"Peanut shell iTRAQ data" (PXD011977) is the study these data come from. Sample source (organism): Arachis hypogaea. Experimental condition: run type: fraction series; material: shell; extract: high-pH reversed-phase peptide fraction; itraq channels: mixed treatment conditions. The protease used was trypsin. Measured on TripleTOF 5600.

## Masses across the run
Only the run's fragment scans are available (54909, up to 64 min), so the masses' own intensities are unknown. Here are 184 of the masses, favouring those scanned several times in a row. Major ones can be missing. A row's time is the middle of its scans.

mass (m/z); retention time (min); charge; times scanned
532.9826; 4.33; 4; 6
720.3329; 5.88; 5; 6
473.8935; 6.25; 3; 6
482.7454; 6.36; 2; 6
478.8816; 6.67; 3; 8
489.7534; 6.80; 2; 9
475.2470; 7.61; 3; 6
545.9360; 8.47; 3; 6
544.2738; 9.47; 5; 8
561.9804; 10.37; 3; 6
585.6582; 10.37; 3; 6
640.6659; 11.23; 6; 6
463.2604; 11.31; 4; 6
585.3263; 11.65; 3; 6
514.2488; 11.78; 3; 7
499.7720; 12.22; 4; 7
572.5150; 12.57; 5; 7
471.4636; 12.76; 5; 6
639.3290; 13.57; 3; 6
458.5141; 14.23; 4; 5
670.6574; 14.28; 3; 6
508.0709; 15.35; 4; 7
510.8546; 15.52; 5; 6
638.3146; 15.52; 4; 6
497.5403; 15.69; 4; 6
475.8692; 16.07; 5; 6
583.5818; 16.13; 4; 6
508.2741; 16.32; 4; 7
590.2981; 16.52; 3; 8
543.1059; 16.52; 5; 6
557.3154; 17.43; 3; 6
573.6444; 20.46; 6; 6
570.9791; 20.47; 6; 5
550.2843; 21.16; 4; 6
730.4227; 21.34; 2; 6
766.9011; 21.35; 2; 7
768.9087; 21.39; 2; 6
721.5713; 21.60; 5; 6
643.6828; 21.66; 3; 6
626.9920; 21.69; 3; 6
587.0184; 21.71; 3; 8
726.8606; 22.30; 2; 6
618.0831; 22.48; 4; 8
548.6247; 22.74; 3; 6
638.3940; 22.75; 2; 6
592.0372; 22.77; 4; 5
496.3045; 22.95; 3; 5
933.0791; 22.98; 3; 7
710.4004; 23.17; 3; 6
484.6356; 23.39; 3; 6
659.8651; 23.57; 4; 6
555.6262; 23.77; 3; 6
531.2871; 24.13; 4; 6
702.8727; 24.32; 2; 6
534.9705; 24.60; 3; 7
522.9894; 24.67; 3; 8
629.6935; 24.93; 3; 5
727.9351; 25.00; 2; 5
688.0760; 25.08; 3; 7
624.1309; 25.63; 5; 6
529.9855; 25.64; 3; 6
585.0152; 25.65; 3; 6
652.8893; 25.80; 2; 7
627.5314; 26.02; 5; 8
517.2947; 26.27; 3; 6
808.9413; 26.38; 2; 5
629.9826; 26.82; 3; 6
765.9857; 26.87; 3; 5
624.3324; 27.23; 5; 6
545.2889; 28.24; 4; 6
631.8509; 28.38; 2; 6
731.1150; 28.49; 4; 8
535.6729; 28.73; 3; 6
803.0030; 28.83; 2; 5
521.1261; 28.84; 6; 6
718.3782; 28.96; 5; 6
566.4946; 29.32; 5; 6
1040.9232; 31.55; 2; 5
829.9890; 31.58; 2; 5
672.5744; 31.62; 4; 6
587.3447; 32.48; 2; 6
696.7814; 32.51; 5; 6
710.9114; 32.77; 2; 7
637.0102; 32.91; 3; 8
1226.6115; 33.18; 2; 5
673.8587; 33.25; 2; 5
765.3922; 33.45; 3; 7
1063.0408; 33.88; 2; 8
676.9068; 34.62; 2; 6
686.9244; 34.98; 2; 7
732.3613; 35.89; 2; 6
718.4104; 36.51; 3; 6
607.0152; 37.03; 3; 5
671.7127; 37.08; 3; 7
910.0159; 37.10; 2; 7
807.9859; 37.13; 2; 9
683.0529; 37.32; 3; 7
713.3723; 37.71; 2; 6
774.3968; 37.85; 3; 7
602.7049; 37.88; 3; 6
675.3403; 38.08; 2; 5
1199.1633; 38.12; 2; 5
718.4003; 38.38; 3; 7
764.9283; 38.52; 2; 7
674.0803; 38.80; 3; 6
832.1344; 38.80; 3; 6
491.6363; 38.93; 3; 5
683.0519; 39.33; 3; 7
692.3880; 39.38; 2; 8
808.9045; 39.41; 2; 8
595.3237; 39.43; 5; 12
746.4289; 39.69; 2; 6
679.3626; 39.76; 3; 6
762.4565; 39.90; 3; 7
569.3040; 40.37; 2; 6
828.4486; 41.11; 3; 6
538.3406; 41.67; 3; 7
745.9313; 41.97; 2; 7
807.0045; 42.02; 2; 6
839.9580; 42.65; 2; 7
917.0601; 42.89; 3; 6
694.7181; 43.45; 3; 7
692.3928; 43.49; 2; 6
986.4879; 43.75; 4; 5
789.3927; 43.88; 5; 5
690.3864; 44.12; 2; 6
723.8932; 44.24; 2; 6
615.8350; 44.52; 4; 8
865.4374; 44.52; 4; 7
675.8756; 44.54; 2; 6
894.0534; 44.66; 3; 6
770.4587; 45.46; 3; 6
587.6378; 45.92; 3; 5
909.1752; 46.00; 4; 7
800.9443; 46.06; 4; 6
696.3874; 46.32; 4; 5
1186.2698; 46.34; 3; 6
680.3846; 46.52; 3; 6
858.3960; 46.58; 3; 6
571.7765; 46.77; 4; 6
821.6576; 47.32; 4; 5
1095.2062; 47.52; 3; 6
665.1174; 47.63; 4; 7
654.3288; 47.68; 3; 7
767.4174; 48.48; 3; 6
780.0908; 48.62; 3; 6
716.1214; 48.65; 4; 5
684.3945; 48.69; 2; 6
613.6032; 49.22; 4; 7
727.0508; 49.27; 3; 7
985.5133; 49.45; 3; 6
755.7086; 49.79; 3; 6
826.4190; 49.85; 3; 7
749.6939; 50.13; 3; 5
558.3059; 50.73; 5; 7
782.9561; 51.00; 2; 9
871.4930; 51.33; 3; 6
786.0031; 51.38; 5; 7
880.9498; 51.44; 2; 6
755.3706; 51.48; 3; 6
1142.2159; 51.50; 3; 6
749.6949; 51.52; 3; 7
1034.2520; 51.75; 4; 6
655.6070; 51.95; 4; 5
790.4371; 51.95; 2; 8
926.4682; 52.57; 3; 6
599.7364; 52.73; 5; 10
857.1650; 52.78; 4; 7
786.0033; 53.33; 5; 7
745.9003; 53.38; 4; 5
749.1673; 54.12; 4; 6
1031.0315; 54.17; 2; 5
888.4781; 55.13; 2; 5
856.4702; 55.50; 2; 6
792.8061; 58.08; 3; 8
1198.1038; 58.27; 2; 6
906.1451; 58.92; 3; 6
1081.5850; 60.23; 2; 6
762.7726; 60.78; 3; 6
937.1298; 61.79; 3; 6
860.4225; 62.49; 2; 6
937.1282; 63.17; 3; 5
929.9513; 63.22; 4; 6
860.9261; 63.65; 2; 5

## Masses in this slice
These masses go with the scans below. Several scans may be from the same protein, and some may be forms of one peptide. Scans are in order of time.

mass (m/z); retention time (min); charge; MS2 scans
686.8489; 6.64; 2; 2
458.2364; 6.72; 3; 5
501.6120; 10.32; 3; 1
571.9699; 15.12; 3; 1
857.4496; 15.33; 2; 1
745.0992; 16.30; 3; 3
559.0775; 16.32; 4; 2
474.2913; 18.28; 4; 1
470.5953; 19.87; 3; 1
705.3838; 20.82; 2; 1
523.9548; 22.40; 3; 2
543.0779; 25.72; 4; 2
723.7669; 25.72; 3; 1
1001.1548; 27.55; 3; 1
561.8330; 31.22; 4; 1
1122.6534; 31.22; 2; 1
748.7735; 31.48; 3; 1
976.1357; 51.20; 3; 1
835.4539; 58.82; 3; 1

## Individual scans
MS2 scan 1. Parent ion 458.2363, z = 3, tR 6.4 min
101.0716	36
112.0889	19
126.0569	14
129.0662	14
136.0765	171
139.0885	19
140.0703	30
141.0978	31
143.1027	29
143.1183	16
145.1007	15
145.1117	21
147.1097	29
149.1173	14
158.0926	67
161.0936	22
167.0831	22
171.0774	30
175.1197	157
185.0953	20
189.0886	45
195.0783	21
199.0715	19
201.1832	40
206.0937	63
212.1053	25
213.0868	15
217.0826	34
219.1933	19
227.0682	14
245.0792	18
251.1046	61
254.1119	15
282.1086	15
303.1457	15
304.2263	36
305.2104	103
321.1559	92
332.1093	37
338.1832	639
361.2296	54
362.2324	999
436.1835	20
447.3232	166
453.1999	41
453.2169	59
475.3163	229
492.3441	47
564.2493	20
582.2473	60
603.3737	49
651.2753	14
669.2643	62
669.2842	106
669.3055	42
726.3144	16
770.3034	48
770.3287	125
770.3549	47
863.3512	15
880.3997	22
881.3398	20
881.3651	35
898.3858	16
Candidate peptides:
  [iTRAQ8plex]-GIQTSEDYR (99%)
Source protein: Calreticulin (Ahy_A09g044816, A0A445BKU9)
Peak assignments: 362.23 [b1], 338.18 [y2], 475.32 [b2], 136.08 [imm. Y], 447.32 [a2], 175.12 [y1], 770.33 [y6], 669.28 [y5], 305.21 [cleaved tag], 321.16 [y2-NH3], 158.09 [y1-NH3], 582.25 [y4], 603.37 [b3], 332.11 [int(SED)], 101.07 [imm. Q], 881.37 [y7-NH3], 217.08 [int(SE)], 564.25 [y4-H2O], 436.18 [y3-NH3], 199.07 [int(SE-H2O)], 898.39 [y7], 651.28 [y5-H2O]

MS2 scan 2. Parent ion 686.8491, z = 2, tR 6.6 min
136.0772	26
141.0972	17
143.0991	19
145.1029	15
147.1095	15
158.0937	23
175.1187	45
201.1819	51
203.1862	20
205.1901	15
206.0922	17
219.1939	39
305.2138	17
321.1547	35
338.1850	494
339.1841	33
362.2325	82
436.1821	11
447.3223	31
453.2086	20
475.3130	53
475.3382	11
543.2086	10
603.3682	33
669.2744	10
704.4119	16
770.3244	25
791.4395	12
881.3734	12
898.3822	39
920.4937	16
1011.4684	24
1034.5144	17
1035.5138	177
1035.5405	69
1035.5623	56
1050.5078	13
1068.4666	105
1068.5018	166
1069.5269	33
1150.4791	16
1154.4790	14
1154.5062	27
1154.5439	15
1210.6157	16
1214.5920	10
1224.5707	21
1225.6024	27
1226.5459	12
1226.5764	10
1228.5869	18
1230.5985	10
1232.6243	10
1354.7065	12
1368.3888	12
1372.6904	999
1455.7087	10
Same neutral mass as scan 1, in a different charge state and at about the same time. Shared peaks include scan 1's b1, b2, b3, y1, y2, y5, y6 and y7.
Candidate peptides:
  [iTRAQ8plex]-GIQTSEDYR (99%)
Source protein: Calreticulin (Ahy_A09g044816, A0A445BKU9)
Peak assignments: 1372.69 [parent], 338.19 [y2], 1035.51 [b7], 362.23 [b1], 475.31 [b2], 175.12 [y1], 898.38 [y7], 321.15 [y2-NH3], 603.37 [b3], 447.32 [a2], 136.08 [imm. Y], 770.32 [y6], 1011.47 [y8], 158.09 [y1-NH3], 453.21 [y3], 704.41 [b4], 920.49 [b6], 881.37 [y7-NH3], 791.44 [b5], 436.18 [y3-NH3], 669.27 [y5]

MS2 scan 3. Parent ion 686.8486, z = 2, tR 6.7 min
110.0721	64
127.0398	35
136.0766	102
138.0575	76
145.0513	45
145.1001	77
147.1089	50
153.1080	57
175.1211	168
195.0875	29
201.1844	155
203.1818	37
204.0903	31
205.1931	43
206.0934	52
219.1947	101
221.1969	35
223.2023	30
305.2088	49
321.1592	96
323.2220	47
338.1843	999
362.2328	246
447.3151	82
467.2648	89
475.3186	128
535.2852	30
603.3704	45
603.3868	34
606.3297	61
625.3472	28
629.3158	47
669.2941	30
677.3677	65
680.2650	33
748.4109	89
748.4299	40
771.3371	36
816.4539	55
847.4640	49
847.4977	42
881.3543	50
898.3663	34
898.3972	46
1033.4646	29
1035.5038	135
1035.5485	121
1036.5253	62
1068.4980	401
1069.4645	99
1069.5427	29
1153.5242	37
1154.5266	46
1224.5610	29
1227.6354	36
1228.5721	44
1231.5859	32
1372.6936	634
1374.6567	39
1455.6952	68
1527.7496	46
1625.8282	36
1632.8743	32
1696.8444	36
The same precursor as scan 2 and at about the same time. Shared peaks include scan 2's b1, b2, b3, y1, y2 and y7.
Candidate peptides:
  [iTRAQ8plex]-GIQTSEDYR (99%)
Source protein: Calreticulin (Ahy_A09g044816, A0A445BKU9)
Peak assignments: 338.18 [y2], 362.23 [b1], 175.12 [y1], 475.32 [b2], 1035.55 [b7], 136.08 [imm. Y], 321.16 [y2-NH3], 447.32 [a2], 881.35 [y7-NH3], 898.40 [y7], 603.37 [b3], 669.29 [y5]

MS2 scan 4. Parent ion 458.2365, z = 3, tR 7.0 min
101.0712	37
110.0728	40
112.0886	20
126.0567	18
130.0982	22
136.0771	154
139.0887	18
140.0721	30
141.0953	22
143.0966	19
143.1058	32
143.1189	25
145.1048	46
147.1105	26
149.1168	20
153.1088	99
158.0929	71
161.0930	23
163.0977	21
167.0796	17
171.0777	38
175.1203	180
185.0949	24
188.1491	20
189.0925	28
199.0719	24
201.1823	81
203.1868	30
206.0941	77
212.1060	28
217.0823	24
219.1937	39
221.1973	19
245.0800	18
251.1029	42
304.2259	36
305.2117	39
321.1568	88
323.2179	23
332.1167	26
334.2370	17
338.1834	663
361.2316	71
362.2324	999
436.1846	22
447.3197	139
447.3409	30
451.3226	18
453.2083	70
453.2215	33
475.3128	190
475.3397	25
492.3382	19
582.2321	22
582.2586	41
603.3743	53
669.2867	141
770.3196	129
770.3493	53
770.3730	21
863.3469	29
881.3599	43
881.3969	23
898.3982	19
Same precursor as scan 1. Recurring here: scan 1's b2, b3, y1, y2, y4, y5, y6 and y7.
Candidate peptides:
  [iTRAQ8plex]-GIQTSEDYR (99%)
Source protein: Calreticulin (Ahy_A09g044816, A0A445BKU9)
Peak assignments: 362.23 [b1], 338.18 [y2], 475.31 [b2], 175.12 [y1], 136.08 [imm. Y], 669.29 [y5], 447.32 [a2], 770.32 [y6], 321.16 [y2-NH3], 158.09 [y1-NH3], 453.21 [y3], 603.37 [b3], 881.36 [y7-NH3], 582.26 [y4], 305.21 [cleaved tag], 101.07 [imm. Q], 199.07 [int(SE-H2O)], 217.08 [int(SE)], 436.18 [y3-NH3], 112.09 [imm. R-NH3], 898.40 [y7], 334.24 [a1]

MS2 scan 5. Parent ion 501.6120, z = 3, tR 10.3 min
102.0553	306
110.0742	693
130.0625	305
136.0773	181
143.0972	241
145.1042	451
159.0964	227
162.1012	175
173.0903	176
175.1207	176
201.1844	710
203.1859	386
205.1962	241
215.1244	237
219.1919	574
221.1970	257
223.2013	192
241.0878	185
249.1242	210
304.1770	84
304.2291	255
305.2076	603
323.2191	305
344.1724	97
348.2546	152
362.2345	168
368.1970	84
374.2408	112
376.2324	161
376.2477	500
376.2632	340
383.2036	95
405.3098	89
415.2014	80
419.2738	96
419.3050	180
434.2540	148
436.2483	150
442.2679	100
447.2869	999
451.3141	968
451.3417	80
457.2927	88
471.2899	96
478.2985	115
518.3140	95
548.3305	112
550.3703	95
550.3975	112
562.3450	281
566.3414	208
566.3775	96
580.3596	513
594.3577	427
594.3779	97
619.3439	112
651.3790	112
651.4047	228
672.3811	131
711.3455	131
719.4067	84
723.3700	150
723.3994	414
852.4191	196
Candidate peptides:
  [iTRAQ8plex]-AAFEEAEK[iTRAQ8plex] (99%)
Source protein: Calreticulin (Ahy_A09g044816, A0A445BKU9)
Peak assignments: 447.29 [b2], 451.31 [y1], 580.36 [y2], 376.25 [b1], 594.36 [b3], 723.40 [b4], 102.06 [imm. E], 562.35 [y2-H2O], 651.40 [y3], 348.25 [a1]

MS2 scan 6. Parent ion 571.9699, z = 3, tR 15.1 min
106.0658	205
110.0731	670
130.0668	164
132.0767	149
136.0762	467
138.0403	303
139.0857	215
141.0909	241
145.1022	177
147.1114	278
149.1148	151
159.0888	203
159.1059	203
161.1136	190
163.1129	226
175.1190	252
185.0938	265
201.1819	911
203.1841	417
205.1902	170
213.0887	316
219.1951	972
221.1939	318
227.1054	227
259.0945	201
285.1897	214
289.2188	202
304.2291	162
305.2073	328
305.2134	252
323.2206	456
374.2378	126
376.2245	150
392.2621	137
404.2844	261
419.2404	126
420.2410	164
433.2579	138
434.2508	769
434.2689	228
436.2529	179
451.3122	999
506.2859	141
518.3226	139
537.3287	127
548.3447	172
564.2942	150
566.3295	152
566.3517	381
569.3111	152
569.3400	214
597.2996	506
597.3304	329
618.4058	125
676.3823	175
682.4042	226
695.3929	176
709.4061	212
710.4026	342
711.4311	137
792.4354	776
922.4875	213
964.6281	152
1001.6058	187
Candidate peptides:
  [iTRAQ8plex]-EYIPDPEDK[iTRAQ8plex] (99%)
Source protein: Calreticulin (Ahy_A09g044816, A0A445BKU9)
Peak assignments: 451.31 [y1], 792.44 [y4], 434.25 [b1], 136.08 [imm. Y], 566.35 [y2], 710.40 [b3], 597.33 [b2], 305.21 [cleaved tag], 682.40 [a3], 922.49 [b5], 695.39 [y3], 548.34 [y2-H2O]

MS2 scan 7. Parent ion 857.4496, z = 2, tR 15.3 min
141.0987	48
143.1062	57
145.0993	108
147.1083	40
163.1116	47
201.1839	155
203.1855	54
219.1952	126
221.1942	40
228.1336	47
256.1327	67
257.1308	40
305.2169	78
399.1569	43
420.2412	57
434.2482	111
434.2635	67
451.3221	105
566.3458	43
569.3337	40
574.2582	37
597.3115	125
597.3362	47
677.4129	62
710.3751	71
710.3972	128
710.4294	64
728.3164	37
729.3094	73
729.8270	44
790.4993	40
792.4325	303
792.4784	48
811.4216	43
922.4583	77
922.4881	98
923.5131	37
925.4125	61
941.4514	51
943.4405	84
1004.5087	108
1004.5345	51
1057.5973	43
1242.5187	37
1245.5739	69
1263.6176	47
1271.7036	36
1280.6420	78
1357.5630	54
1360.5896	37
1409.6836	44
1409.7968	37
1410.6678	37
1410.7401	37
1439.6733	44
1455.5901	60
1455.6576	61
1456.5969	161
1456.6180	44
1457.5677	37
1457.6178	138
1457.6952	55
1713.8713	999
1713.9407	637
Same neutral mass as scan 6, in a different charge state and at about the same time. Recurring here: scan 6's b1, b3, b5, y1, y2 and y4.
Candidate peptides:
  [iTRAQ8plex]-EYIPDPEDK[iTRAQ8plex] (99%)
Source protein: Calreticulin (Ahy_A09g044816, A0A445BKU9)
Peak assignments: 792.43 [y4], 710.40 [b3], 597.31 [b2], 434.25 [b1], 1004.51 [y6], 451.32 [y1], 922.49 [b5], 1280.64 [y8], 1245.57 [b8-H2O], 1263.62 [b8], 566.35 [y2], 569.33 [a2]

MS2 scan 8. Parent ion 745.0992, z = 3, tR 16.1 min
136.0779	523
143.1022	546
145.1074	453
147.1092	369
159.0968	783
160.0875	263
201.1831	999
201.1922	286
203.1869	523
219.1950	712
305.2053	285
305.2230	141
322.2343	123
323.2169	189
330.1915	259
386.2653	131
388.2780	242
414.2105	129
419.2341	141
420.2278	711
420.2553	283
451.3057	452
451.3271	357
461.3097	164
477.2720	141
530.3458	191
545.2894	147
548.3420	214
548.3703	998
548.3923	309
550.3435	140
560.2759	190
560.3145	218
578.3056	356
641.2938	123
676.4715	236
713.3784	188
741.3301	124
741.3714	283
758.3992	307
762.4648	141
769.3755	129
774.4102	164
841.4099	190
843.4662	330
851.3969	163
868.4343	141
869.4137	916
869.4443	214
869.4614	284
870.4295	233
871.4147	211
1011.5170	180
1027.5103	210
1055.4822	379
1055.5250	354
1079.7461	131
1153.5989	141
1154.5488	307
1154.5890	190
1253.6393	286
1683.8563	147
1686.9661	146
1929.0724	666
Candidate peptides:
  [iTRAQ8plex]-N[Deamidated]GTYQWVVK[iTRAQ8plex]PK[iTRAQ8plex] (95%)
Source protein: inositol-3-phosphate synthase (Ahy_A03g011898, A0A444ZX63)
Peak assignments: 548.37 [y2], 136.08 [imm. Y], 451.33 [y1], 578.31 [b3], 1055.53 [b6], 843.47 [b9^2+], 1253.64 [b8], 741.37 [b4], 869.44 [b5], 1154.59 [b7], 713.38 [a4], 1079.75 [y4]

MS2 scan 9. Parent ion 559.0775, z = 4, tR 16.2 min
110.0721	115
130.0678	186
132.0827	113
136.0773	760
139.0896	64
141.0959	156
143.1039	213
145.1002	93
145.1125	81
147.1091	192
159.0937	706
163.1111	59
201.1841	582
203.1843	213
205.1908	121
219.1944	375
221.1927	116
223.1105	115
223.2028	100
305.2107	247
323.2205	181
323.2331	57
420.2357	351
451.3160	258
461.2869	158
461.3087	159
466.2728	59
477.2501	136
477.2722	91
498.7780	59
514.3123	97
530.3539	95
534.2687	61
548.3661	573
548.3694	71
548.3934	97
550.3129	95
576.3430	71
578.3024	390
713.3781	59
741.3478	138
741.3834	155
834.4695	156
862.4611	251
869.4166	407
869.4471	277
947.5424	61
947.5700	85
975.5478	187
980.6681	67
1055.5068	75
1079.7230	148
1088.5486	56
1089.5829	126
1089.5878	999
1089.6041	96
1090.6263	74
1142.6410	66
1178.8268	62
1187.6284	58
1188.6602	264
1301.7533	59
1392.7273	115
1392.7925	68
Same neutral mass as scan 8, in a different charge state and at about the same time. Recurring here: that scan's b3, b4, b6, y1, y2 and y4.
Candidate peptides:
  [iTRAQ8plex]-N[Deamidated]GTYQWVVK[iTRAQ8plex]PK[iTRAQ8plex] (99%)
Source protein: inositol-3-phosphate synthase (Ahy_A03g011898, A0A444ZX63)
Peak assignments: 136.08 [imm. Y], 159.09 [imm. W], 869.42 [b5], 578.30 [b3], 420.24 [b1], 451.32 [y1], 305.21 [cleaved tag], 834.47 [b9-H2O^2+], 741.38 [b4], 1079.72 [y4], 550.31 [a3], 1055.51 [b6], 548.37 [y2], 980.67 [y3], 1178.83 [y5], 713.38 [a4]

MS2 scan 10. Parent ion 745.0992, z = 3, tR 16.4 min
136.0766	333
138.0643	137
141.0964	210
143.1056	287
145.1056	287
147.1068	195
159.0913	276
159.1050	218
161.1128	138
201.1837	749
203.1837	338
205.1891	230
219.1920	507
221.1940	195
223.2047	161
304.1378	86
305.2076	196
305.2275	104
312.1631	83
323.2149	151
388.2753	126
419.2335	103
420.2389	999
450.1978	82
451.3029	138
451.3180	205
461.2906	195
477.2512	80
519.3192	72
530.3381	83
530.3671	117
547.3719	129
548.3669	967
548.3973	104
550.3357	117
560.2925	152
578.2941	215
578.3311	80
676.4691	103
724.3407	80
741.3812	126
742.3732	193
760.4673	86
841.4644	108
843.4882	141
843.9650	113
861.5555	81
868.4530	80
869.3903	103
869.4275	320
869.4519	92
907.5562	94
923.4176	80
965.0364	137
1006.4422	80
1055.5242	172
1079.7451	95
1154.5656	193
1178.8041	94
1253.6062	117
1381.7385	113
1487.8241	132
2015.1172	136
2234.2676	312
Same precursor as scan 8 and at about the same time. The peaks in common include scan 8's b4, b5, b6, b7, y1, y2 and y4.
Candidate peptides:
  [iTRAQ8plex]-N[Deamidated]GTYQWVVK[iTRAQ8plex]PK[iTRAQ8plex] (99%)
Source protein: inositol-3-phosphate synthase (Ahy_A03g011898, A0A444ZX63)
Peak assignments: 420.24 [b1], 548.37 [y2], 136.08 [imm. Y], 869.43 [b5], 159.09 [imm. W], 451.32 [y1], 1154.57 [b7], 1055.52 [b6], 560.29 [b3-H2O], 843.49 [b9^2+], 741.38 [b4], 1079.75 [y4], 907.56 [y10^2+], 1178.80 [y5], 450.20 [int(GTYQ)], 724.34 [b4-NH3]

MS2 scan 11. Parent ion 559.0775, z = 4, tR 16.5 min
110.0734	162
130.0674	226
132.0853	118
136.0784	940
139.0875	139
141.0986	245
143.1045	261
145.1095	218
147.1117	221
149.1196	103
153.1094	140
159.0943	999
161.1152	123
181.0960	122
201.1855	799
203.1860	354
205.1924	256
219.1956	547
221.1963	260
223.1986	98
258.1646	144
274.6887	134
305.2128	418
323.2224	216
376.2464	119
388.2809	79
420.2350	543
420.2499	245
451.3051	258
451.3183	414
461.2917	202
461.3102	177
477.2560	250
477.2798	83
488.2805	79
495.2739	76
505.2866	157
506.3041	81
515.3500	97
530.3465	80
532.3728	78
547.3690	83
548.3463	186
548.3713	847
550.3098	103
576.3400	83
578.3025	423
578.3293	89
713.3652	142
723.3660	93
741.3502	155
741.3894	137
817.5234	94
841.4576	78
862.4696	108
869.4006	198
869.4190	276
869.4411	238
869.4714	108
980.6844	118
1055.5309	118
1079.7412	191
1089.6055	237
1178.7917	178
Same precursor as scan 9 and at about the same time. Shared peaks include scan 9's b1, b3, b6, y1, y2, y3 and y4.
Candidate peptides:
  [iTRAQ8plex]-N[Deamidated]GTYQWVVK[iTRAQ8plex]PK[iTRAQ8plex] (99%)
Source protein: inositol-3-phosphate synthase (Ahy_A03g011898, A0A444ZX63)
Peak assignments: 159.09 [imm. W], 136.08 [imm. Y], 548.37 [y2], 420.24 [b1], 578.30 [b3], 305.21 [cleaved tag], 451.32 [y1], 477.26 [b2], 869.44 [b5], 1079.74 [y4], 1178.79 [y5], 274.69 [y2^2+], 1055.53 [b6], 980.68 [y3], 550.31 [a3], 817.52 [int(WVVK[iTRAQ8plex])], 723.37 [b4-H2O]

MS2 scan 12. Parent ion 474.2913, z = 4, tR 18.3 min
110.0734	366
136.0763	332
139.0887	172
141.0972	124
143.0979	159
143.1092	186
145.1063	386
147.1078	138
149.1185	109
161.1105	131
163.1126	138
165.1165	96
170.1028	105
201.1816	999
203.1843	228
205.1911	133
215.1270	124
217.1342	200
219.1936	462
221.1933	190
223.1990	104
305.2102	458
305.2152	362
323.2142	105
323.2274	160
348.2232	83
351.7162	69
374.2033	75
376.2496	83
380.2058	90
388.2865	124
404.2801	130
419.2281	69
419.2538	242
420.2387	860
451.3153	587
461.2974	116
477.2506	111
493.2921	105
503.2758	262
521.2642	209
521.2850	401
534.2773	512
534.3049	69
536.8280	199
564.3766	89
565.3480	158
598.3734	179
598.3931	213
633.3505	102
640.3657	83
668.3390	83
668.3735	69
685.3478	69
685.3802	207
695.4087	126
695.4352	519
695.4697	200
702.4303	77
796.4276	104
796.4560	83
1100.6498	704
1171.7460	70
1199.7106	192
Candidate peptides:
  [iTRAQ8plex]-DTFK[iTRAQ8plex]VPFK[iTRAQ8plex] (90%)
Source protein: DUF642 domain-containing protein (Ahy_A08g040392, A0A445BZF1)
Peak assignments: 420.24 [b1], 1100.65 [b4], 451.32 [y1], 695.44 [y3], 305.21 [cleaved tag], 521.29 [b2], 503.28 [b2-H2O], 1199.71 [b5], 493.29 [a2], 348.22 [y3^2+], 640.37 [a3]

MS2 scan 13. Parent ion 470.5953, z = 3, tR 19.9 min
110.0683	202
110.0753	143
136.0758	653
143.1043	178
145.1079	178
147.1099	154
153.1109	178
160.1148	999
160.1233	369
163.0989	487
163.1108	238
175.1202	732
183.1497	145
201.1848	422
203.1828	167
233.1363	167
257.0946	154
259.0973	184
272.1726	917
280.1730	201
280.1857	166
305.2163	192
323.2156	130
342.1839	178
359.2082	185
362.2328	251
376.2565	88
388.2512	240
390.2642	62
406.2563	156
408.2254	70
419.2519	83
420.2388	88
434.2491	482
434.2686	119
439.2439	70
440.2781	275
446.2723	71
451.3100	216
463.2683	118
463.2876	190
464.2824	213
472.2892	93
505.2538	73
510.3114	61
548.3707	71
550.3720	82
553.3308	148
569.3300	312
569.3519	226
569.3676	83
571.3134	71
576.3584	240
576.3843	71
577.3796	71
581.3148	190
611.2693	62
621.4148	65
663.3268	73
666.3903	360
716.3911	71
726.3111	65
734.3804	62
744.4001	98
Candidate peptides:
  [iTRAQ8plex]-EFYPPLPSR (90%)
Source protein: DUF642 domain-containing protein (Ahy_A08g040392, A0A445BZF1)
Peak assignments: 175.12 [y1], 136.08 [imm. Y], 434.25 [b1], 666.39 [y6], 569.33 [y5], 581.31 [b2], 359.21 [y3], 342.18 [y3-NH3], 406.26 [a1], 553.33 [a2], 744.40 [b3], 472.29 [y4], 716.39 [a3]

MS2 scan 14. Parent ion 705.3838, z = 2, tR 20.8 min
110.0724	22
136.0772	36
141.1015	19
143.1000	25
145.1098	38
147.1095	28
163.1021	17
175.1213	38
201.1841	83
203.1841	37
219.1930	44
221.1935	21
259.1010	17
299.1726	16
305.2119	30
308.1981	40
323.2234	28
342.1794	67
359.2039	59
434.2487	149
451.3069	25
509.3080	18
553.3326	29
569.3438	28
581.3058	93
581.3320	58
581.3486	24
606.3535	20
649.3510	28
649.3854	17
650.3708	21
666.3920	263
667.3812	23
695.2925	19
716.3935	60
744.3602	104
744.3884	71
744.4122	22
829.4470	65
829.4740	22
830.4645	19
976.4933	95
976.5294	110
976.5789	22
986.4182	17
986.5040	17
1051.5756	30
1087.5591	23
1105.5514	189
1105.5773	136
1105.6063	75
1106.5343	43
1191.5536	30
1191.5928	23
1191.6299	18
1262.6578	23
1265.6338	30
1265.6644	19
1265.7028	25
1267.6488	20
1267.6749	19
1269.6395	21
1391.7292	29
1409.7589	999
The same neutral mass as scan 13, at another charge. Recurring here: scan 13's b1, b3, y1, y3, y5 and y6.
Candidate peptides:
  [iTRAQ8plex]-EFYPPLPSR (99%)
Source protein: DUF642 domain-containing protein (Ahy_A08g040392, A0A445BZF1)
Peak assignments: 666.39 [y6], 434.25 [b1], 976.53 [y8], 744.39 [b3], 342.18 [y3-NH3], 829.45 [y7], 716.39 [a3], 359.20 [y3], 581.33 [b2], 308.20 [int(PPL)], 175.12 [y1], 136.08 [imm. Y], 305.21 [cleaved tag], 1051.58 [b6], 553.33 [a2], 569.34 [y5]

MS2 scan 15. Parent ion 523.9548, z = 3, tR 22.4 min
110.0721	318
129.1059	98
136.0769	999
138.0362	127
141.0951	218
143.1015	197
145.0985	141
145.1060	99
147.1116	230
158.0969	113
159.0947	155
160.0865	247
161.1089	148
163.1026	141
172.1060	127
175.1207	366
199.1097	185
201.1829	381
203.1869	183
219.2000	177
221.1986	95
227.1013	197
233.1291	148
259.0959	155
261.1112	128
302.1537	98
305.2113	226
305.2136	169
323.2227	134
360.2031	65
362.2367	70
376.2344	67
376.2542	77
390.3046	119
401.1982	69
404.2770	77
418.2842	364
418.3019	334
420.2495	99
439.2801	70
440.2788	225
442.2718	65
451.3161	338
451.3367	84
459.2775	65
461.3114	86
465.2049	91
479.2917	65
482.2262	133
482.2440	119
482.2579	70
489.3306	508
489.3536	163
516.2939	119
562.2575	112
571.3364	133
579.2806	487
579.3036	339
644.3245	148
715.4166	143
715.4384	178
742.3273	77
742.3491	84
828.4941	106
Candidate peptides:
  [iTRAQ8plex]-IAPELYPYGSR (99%)
Source protein: a variant or close relative of Glucose-6-phosphate 1-dehydrogenase (Ahy_A04g017237, A0A445DAE4)
Peak assignments: 136.08 [imm. Y], 489.33 [b2], 579.28 [y5], 175.12 [y1], 418.30 [b1], 715.44 [b4], 305.21 [cleaved tag], 482.24 [y4], 390.30 [a1], 158.10 [y1-NH3], 562.26 [y5-NH3], 302.15 [y3-NH3], 465.20 [y4-NH3], 742.35 [y6]

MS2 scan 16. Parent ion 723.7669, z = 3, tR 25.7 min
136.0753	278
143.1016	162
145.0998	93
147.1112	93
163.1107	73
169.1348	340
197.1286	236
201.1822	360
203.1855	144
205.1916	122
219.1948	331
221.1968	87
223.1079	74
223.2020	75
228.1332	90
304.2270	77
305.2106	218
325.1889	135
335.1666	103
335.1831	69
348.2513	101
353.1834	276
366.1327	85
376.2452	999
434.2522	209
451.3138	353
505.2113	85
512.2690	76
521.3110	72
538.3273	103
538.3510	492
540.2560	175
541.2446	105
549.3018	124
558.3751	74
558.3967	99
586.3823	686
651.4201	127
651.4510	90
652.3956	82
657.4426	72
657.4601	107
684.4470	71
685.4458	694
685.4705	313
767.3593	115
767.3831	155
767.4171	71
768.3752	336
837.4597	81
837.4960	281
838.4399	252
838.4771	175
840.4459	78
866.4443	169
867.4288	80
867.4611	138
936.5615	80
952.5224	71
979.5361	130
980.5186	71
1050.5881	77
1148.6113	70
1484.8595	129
Candidate peptides:
  [iTRAQ8plex]-APLVPPGTPVVN[Deamidated]ALSK[iTRAQ8plex] (85%)
Source protein: inositol-3-phosphate synthase (Ahy_A03g011898, A0A444ZX63)
Peak assignments: 376.25 [b1], 685.45 [b4], 586.38 [b3], 538.35 [y2], 451.31 [y1], 837.50 [y5], 305.21 [cleaved tag], 1484.86 [y12], 651.42 [y3], 549.30 [int(PPGTPV)], 657.46 [a4], 348.25 [a1], 558.40 [a3], 936.56 [y6], 521.31 [y2-NH3]

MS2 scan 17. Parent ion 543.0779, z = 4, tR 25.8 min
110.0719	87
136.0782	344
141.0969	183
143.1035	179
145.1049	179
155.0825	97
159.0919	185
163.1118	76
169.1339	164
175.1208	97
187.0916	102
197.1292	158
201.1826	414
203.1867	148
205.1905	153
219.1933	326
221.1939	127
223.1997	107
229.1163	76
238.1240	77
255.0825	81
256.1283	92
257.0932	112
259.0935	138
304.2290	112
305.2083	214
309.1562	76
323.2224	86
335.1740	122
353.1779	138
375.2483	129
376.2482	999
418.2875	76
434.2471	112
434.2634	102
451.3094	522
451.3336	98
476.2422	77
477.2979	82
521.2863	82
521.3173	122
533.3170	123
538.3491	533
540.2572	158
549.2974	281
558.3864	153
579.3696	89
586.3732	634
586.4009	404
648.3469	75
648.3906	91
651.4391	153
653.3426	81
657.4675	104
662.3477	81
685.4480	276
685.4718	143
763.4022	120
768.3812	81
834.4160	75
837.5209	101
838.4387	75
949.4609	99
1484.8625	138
Candidate peptides:
  [iTRAQ8plex]-APLVPPGTPVVN[Deamidated]ALSK[iTRAQ8plex] (35%)
  [iTRAQ8plex]-APLVPPGTPVVNALSK[iTRAQ8plex] selected as M+1 (20%)
Source protein: inositol-3-phosphate synthase (Ahy_A03g011898, A0A444ZX63), if the peptide is right
Peak assignments (first sequence): 376.25 [b1], 538.35 [y2], 451.31 [y1], 549.30 [int(PPGTPV)], 685.45 [b4], 558.39 [a3], 651.44 [y3], 353.18 [int(PPGT)], 1484.86 [y12], 521.32 [y2-NH3], 256.13 [int(PGT)]

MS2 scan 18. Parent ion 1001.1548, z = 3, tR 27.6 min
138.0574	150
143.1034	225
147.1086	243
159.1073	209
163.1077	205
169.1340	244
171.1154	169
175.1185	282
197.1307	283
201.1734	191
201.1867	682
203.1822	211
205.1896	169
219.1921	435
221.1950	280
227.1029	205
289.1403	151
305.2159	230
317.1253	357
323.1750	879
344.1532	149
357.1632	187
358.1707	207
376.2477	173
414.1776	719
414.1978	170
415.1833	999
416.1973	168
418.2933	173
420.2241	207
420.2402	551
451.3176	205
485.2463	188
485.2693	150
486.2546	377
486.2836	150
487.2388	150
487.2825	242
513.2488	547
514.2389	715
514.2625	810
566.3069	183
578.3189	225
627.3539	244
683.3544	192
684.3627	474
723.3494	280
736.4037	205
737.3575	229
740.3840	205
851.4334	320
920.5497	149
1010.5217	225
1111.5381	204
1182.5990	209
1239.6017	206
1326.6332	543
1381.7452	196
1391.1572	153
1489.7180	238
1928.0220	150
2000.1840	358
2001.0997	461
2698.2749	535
Candidate peptides:
  [iTRAQ8plex]-DSSEK[iTRAQ8plex]PEMYSGATSSVWTQFR (99%)
Source protein: Uncharacterized protein (Ahy_A08g037814, A0A445BS08)
Peak assignments: 420.24 [b1], 1326.63 [y12], 175.12 [y1], 723.35 [b4], 1489.72 [y13], 305.22 [cleaved tag], 578.32 [b5^2+], 1010.52 [y8], 1182.60 [y10], 1239.60 [y11], 1111.54 [y9], 1381.75 [b7], 566.31 [a3]

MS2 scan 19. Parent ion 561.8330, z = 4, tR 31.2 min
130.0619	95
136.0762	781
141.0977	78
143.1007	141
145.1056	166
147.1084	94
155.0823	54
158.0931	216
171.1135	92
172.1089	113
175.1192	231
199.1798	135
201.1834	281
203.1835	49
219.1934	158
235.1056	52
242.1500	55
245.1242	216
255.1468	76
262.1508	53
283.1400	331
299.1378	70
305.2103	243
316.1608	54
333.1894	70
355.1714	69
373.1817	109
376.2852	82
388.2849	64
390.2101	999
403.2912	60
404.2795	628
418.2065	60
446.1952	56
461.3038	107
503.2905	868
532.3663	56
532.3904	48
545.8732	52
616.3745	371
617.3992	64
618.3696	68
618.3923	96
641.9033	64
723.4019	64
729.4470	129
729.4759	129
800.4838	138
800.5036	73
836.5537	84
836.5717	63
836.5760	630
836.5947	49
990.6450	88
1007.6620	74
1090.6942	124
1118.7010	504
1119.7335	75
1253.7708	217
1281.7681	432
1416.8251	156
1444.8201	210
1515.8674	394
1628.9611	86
Candidate peptides:
  [iTRAQ8plex]-VK[iTRAQ8plex]PGQYYALILGASR (99%)
Source protein: DUF642 domain-containing protein (Ahy_A08g040392, A0A445BZF1)
Peak assignments: 390.21 [y4], 503.29 [y5], 136.08 [imm. Y], 836.58 [b2], 404.28 [b1], 1118.70 [b5], 1281.77 [b6], 1515.87 [b8], 616.37 [y6], 283.14 [int(PGQ)], 305.21 [cleaved tag], 175.12 [y1], 1253.77 [a6], 158.09 [y1-NH3], 245.12 [y2-NH3], 1444.82 [b7], 729.48 [y7], 373.18 [y4-NH3], 171.11 [int(LG)], 990.65 [b4], 1628.96 [b9], 376.29 [a1], 800.50 [y8], 333.19 [y3], 242.15 [int(LGA)], 316.16 [y3-NH3], 155.08 [int(PG)], 262.15 [y2], 235.11 [int(YA)]

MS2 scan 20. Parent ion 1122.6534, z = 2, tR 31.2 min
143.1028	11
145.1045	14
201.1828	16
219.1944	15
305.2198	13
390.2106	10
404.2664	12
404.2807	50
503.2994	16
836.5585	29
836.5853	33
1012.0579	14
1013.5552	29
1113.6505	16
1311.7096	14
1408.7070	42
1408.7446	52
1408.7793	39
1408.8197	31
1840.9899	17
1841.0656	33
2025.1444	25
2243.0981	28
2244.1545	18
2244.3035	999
The same neutral mass as scan 19, in a different charge state and at about the same time. Recurring here: scan 19's b1, b2, y4 and y5.
Candidate peptides:
  [iTRAQ8plex]-VK[iTRAQ8plex]PGQYYALILGASR (90%)
Source protein: DUF642 domain-containing protein (Ahy_A08g040392, A0A445BZF1)
Peak assignments: 404.28 [b1], 836.59 [b2], 1841.07 [y14], 503.30 [y5], 1311.71 [y12], 390.21 [y4]

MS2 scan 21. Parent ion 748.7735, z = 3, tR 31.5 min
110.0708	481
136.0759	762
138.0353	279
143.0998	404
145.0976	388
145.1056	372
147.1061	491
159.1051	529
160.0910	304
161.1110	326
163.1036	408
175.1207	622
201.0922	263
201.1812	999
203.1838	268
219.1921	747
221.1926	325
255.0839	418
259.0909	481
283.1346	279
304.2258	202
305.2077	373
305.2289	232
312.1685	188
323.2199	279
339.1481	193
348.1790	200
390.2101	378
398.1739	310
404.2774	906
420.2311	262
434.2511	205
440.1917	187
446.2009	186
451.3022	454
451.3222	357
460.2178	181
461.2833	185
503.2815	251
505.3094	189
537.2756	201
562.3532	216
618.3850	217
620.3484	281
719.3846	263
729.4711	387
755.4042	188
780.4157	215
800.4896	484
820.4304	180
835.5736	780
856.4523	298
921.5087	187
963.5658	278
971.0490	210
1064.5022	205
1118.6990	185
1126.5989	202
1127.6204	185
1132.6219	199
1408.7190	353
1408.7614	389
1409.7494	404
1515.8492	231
The same neutral mass as scan 19, at another charge and at about the same time. Shared peaks include that scan's b1, b5, b8, y1, y4, y7 and y8.
Candidate peptides:
  [iTRAQ8plex]-VK[iTRAQ8plex]PGQYYALILGASR (99%)
Source protein: DUF642 domain-containing protein (Ahy_A08g040392, A0A445BZF1)
Peak assignments: 404.28 [b1], 136.08 [imm. Y], 175.12 [y1], 800.49 [y8], 1408.76 [y13], 729.47 [y7], 390.21 [y4], 398.17 [int(YYA)], 963.57 [y9], 1515.85 [b8], 446.20 [int(PGQY)], 1118.70 [b5]

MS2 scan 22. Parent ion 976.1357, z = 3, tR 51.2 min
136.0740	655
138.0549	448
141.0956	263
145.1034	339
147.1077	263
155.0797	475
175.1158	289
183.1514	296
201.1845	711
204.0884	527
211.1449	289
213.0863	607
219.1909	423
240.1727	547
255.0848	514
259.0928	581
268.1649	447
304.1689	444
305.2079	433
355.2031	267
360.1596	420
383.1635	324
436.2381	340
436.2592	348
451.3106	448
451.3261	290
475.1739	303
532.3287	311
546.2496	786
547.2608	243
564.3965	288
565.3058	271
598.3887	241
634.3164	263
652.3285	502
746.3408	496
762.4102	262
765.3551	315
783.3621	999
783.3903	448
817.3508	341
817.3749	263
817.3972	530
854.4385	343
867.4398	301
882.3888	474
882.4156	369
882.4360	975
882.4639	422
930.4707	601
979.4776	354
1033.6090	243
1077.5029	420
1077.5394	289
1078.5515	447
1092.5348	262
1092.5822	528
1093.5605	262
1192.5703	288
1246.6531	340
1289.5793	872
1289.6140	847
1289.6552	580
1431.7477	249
Candidate peptides:
  [iTRAQ8plex]-MESMVPLPGIYDPDFIAANQEER (99%)
Source protein: inositol-3-phosphate synthase (Ahy_A03g011898, A0A444ZX63)
Peak assignments: 783.36 [b4], 882.44 [b5], 1289.61 [y11], 136.07 [imm. Y], 930.47 [y8], 1092.58 [b7], 652.33 [b3], 746.34 [y6], 268.16 [int(LPG)], 979.48 [b6], 436.26 [b1], 854.44 [a5], 1246.65 [b9], 765.36 [b4-H2O], 175.12 [y1], 1077.54 [y9], 1192.57 [y10], 565.31 [b2], 634.32 [b3-H2O], 817.37 [y7]

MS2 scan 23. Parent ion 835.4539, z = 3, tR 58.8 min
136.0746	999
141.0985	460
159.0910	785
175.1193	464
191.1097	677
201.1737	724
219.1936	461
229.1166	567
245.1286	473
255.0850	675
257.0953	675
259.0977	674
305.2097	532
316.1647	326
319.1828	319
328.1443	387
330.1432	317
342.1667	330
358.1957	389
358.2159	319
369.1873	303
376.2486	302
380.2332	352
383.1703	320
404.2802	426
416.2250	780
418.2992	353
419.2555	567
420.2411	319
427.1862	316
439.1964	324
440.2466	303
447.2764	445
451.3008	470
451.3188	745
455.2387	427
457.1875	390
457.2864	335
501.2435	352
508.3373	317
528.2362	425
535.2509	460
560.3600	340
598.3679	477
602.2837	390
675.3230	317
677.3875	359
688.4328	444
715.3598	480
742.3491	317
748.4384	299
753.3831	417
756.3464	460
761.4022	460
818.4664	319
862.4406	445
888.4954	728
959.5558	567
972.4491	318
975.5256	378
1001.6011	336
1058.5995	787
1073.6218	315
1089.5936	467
Candidate peptides:
  [iTRAQ8plex]-AAIGAAEAVPFLVQFIAN[Deamidated]GSPR (98%)
Source protein: U-box domain-containing protein 12 (Ahy_B03g068392, A0A445A9K3)
Peak assignments: 1058.60 [b9], 416.23 [y4], 888.50 [b7], 959.56 [b8], 305.21 [cleaved tag], 715.36 [y7], 175.12 [y1], 862.44 [y8], 688.43 [b5], 602.28 [y6], 358.20 [y7^2+], 560.36 [b3], 376.25 [b1]

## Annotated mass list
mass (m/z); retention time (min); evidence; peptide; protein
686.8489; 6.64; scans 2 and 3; [iTRAQ8plex]-GIQTSEDYR; Calreticulin (A0A445BKU9)
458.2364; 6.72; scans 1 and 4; [iTRAQ8plex]-GIQTSEDYR; Calreticulin (A0A445BKU9)
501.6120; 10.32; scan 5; [iTRAQ8plex]-AAFEEAEK[iTRAQ8plex]; Calreticulin (A0A445BKU9)
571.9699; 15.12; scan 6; [iTRAQ8plex]-EYIPDPEDK[iTRAQ8plex]; Calreticulin (A0A445BKU9)
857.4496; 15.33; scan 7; [iTRAQ8plex]-EYIPDPEDK[iTRAQ8plex]; Calreticulin (A0A445BKU9)
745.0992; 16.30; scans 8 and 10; [iTRAQ8plex]-N[Deamidated]GTYQWVVK[iTRAQ8plex]PK[iTRAQ8plex]; inositol-3-phosphate synthase (A0A444ZX63)
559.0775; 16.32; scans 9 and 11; [iTRAQ8plex]-N[Deamidated]GTYQWVVK[iTRAQ8plex]PK[iTRAQ8plex]; inositol-3-phosphate synthase (A0A444ZX63)
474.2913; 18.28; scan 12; [iTRAQ8plex]-DTFK[iTRAQ8plex]VPFK[iTRAQ8plex]; DUF642 domain-containing protein (A0A445BZF1)
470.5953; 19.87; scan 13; [iTRAQ8plex]-EFYPPLPSR; DUF642 domain-containing protein (A0A445BZF1)
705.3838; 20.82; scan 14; [iTRAQ8plex]-EFYPPLPSR; DUF642 domain-containing protein (A0A445BZF1)
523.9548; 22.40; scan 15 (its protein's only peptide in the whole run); [iTRAQ8plex]-IAPELYPYGSR; a variant or close relative of Glucose-6-phosphate 1-dehydrogenase (A0A445DAE4) (rests on one peptide)
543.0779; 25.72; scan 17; [iTRAQ8plex]-APLVPPGTPVVN[Deamidated]ALSK[iTRAQ8plex] (only a guess); inositol-3-phosphate synthase (A0A444ZX63), if the peptide is right
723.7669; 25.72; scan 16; [iTRAQ8plex]-APLVPPGTPVVN[Deamidated]ALSK[iTRAQ8plex]; inositol-3-phosphate synthase (A0A444ZX63)
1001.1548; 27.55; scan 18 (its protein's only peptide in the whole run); [iTRAQ8plex]-DSSEK[iTRAQ8plex]PEMYSGATSSVWTQFR; Uncharacterized protein (A0A445BS08) (rests on one peptide)
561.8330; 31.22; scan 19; [iTRAQ8plex]-VK[iTRAQ8plex]PGQYYALILGASR; DUF642 domain-containing protein (A0A445BZF1)
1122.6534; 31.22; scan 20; [iTRAQ8plex]-VK[iTRAQ8plex]PGQYYALILGASR; DUF642 domain-containing protein (A0A445BZF1)
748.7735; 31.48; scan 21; [iTRAQ8plex]-VK[iTRAQ8plex]PGQYYALILGASR; DUF642 domain-containing protein (A0A445BZF1)
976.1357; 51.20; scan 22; [iTRAQ8plex]-MESMVPLPGIYDPDFIAANQEER; inositol-3-phosphate synthase (A0A444ZX63)
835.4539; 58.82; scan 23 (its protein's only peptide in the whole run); [iTRAQ8plex]-AAIGAAEAVPFLVQFIAN[Deamidated]GSPR; U-box domain-containing protein 12 (A0A445A9K3) (rests on one peptide)

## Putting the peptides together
- Scans 1, 2, 3, 4, 5, 6 and 7: 3 peptides of Calreticulin (Ahy_A09g044816, A0A445BKU9). These scans cover residues 70-78, 228-236 and 362-369 of its 417 residues.
- Scans 8, 9, 10, 11, 16 and 22: 3 peptides of inositol-3-phosphate synthase (Ahy_A03g011898, A0A444ZX63). These scans cover residues 37-47, 171-193 and 469-484 of its 510 residues. Scan 17 may belong here too.
- Scans 12, 13, 14, 19, 20 and 21: 3 peptides of DUF642 domain-containing protein (Ahy_A08g040392, A0A445BZF1). These scans cover residues 103-117, 186-194 and 306-313 of its 367 residues.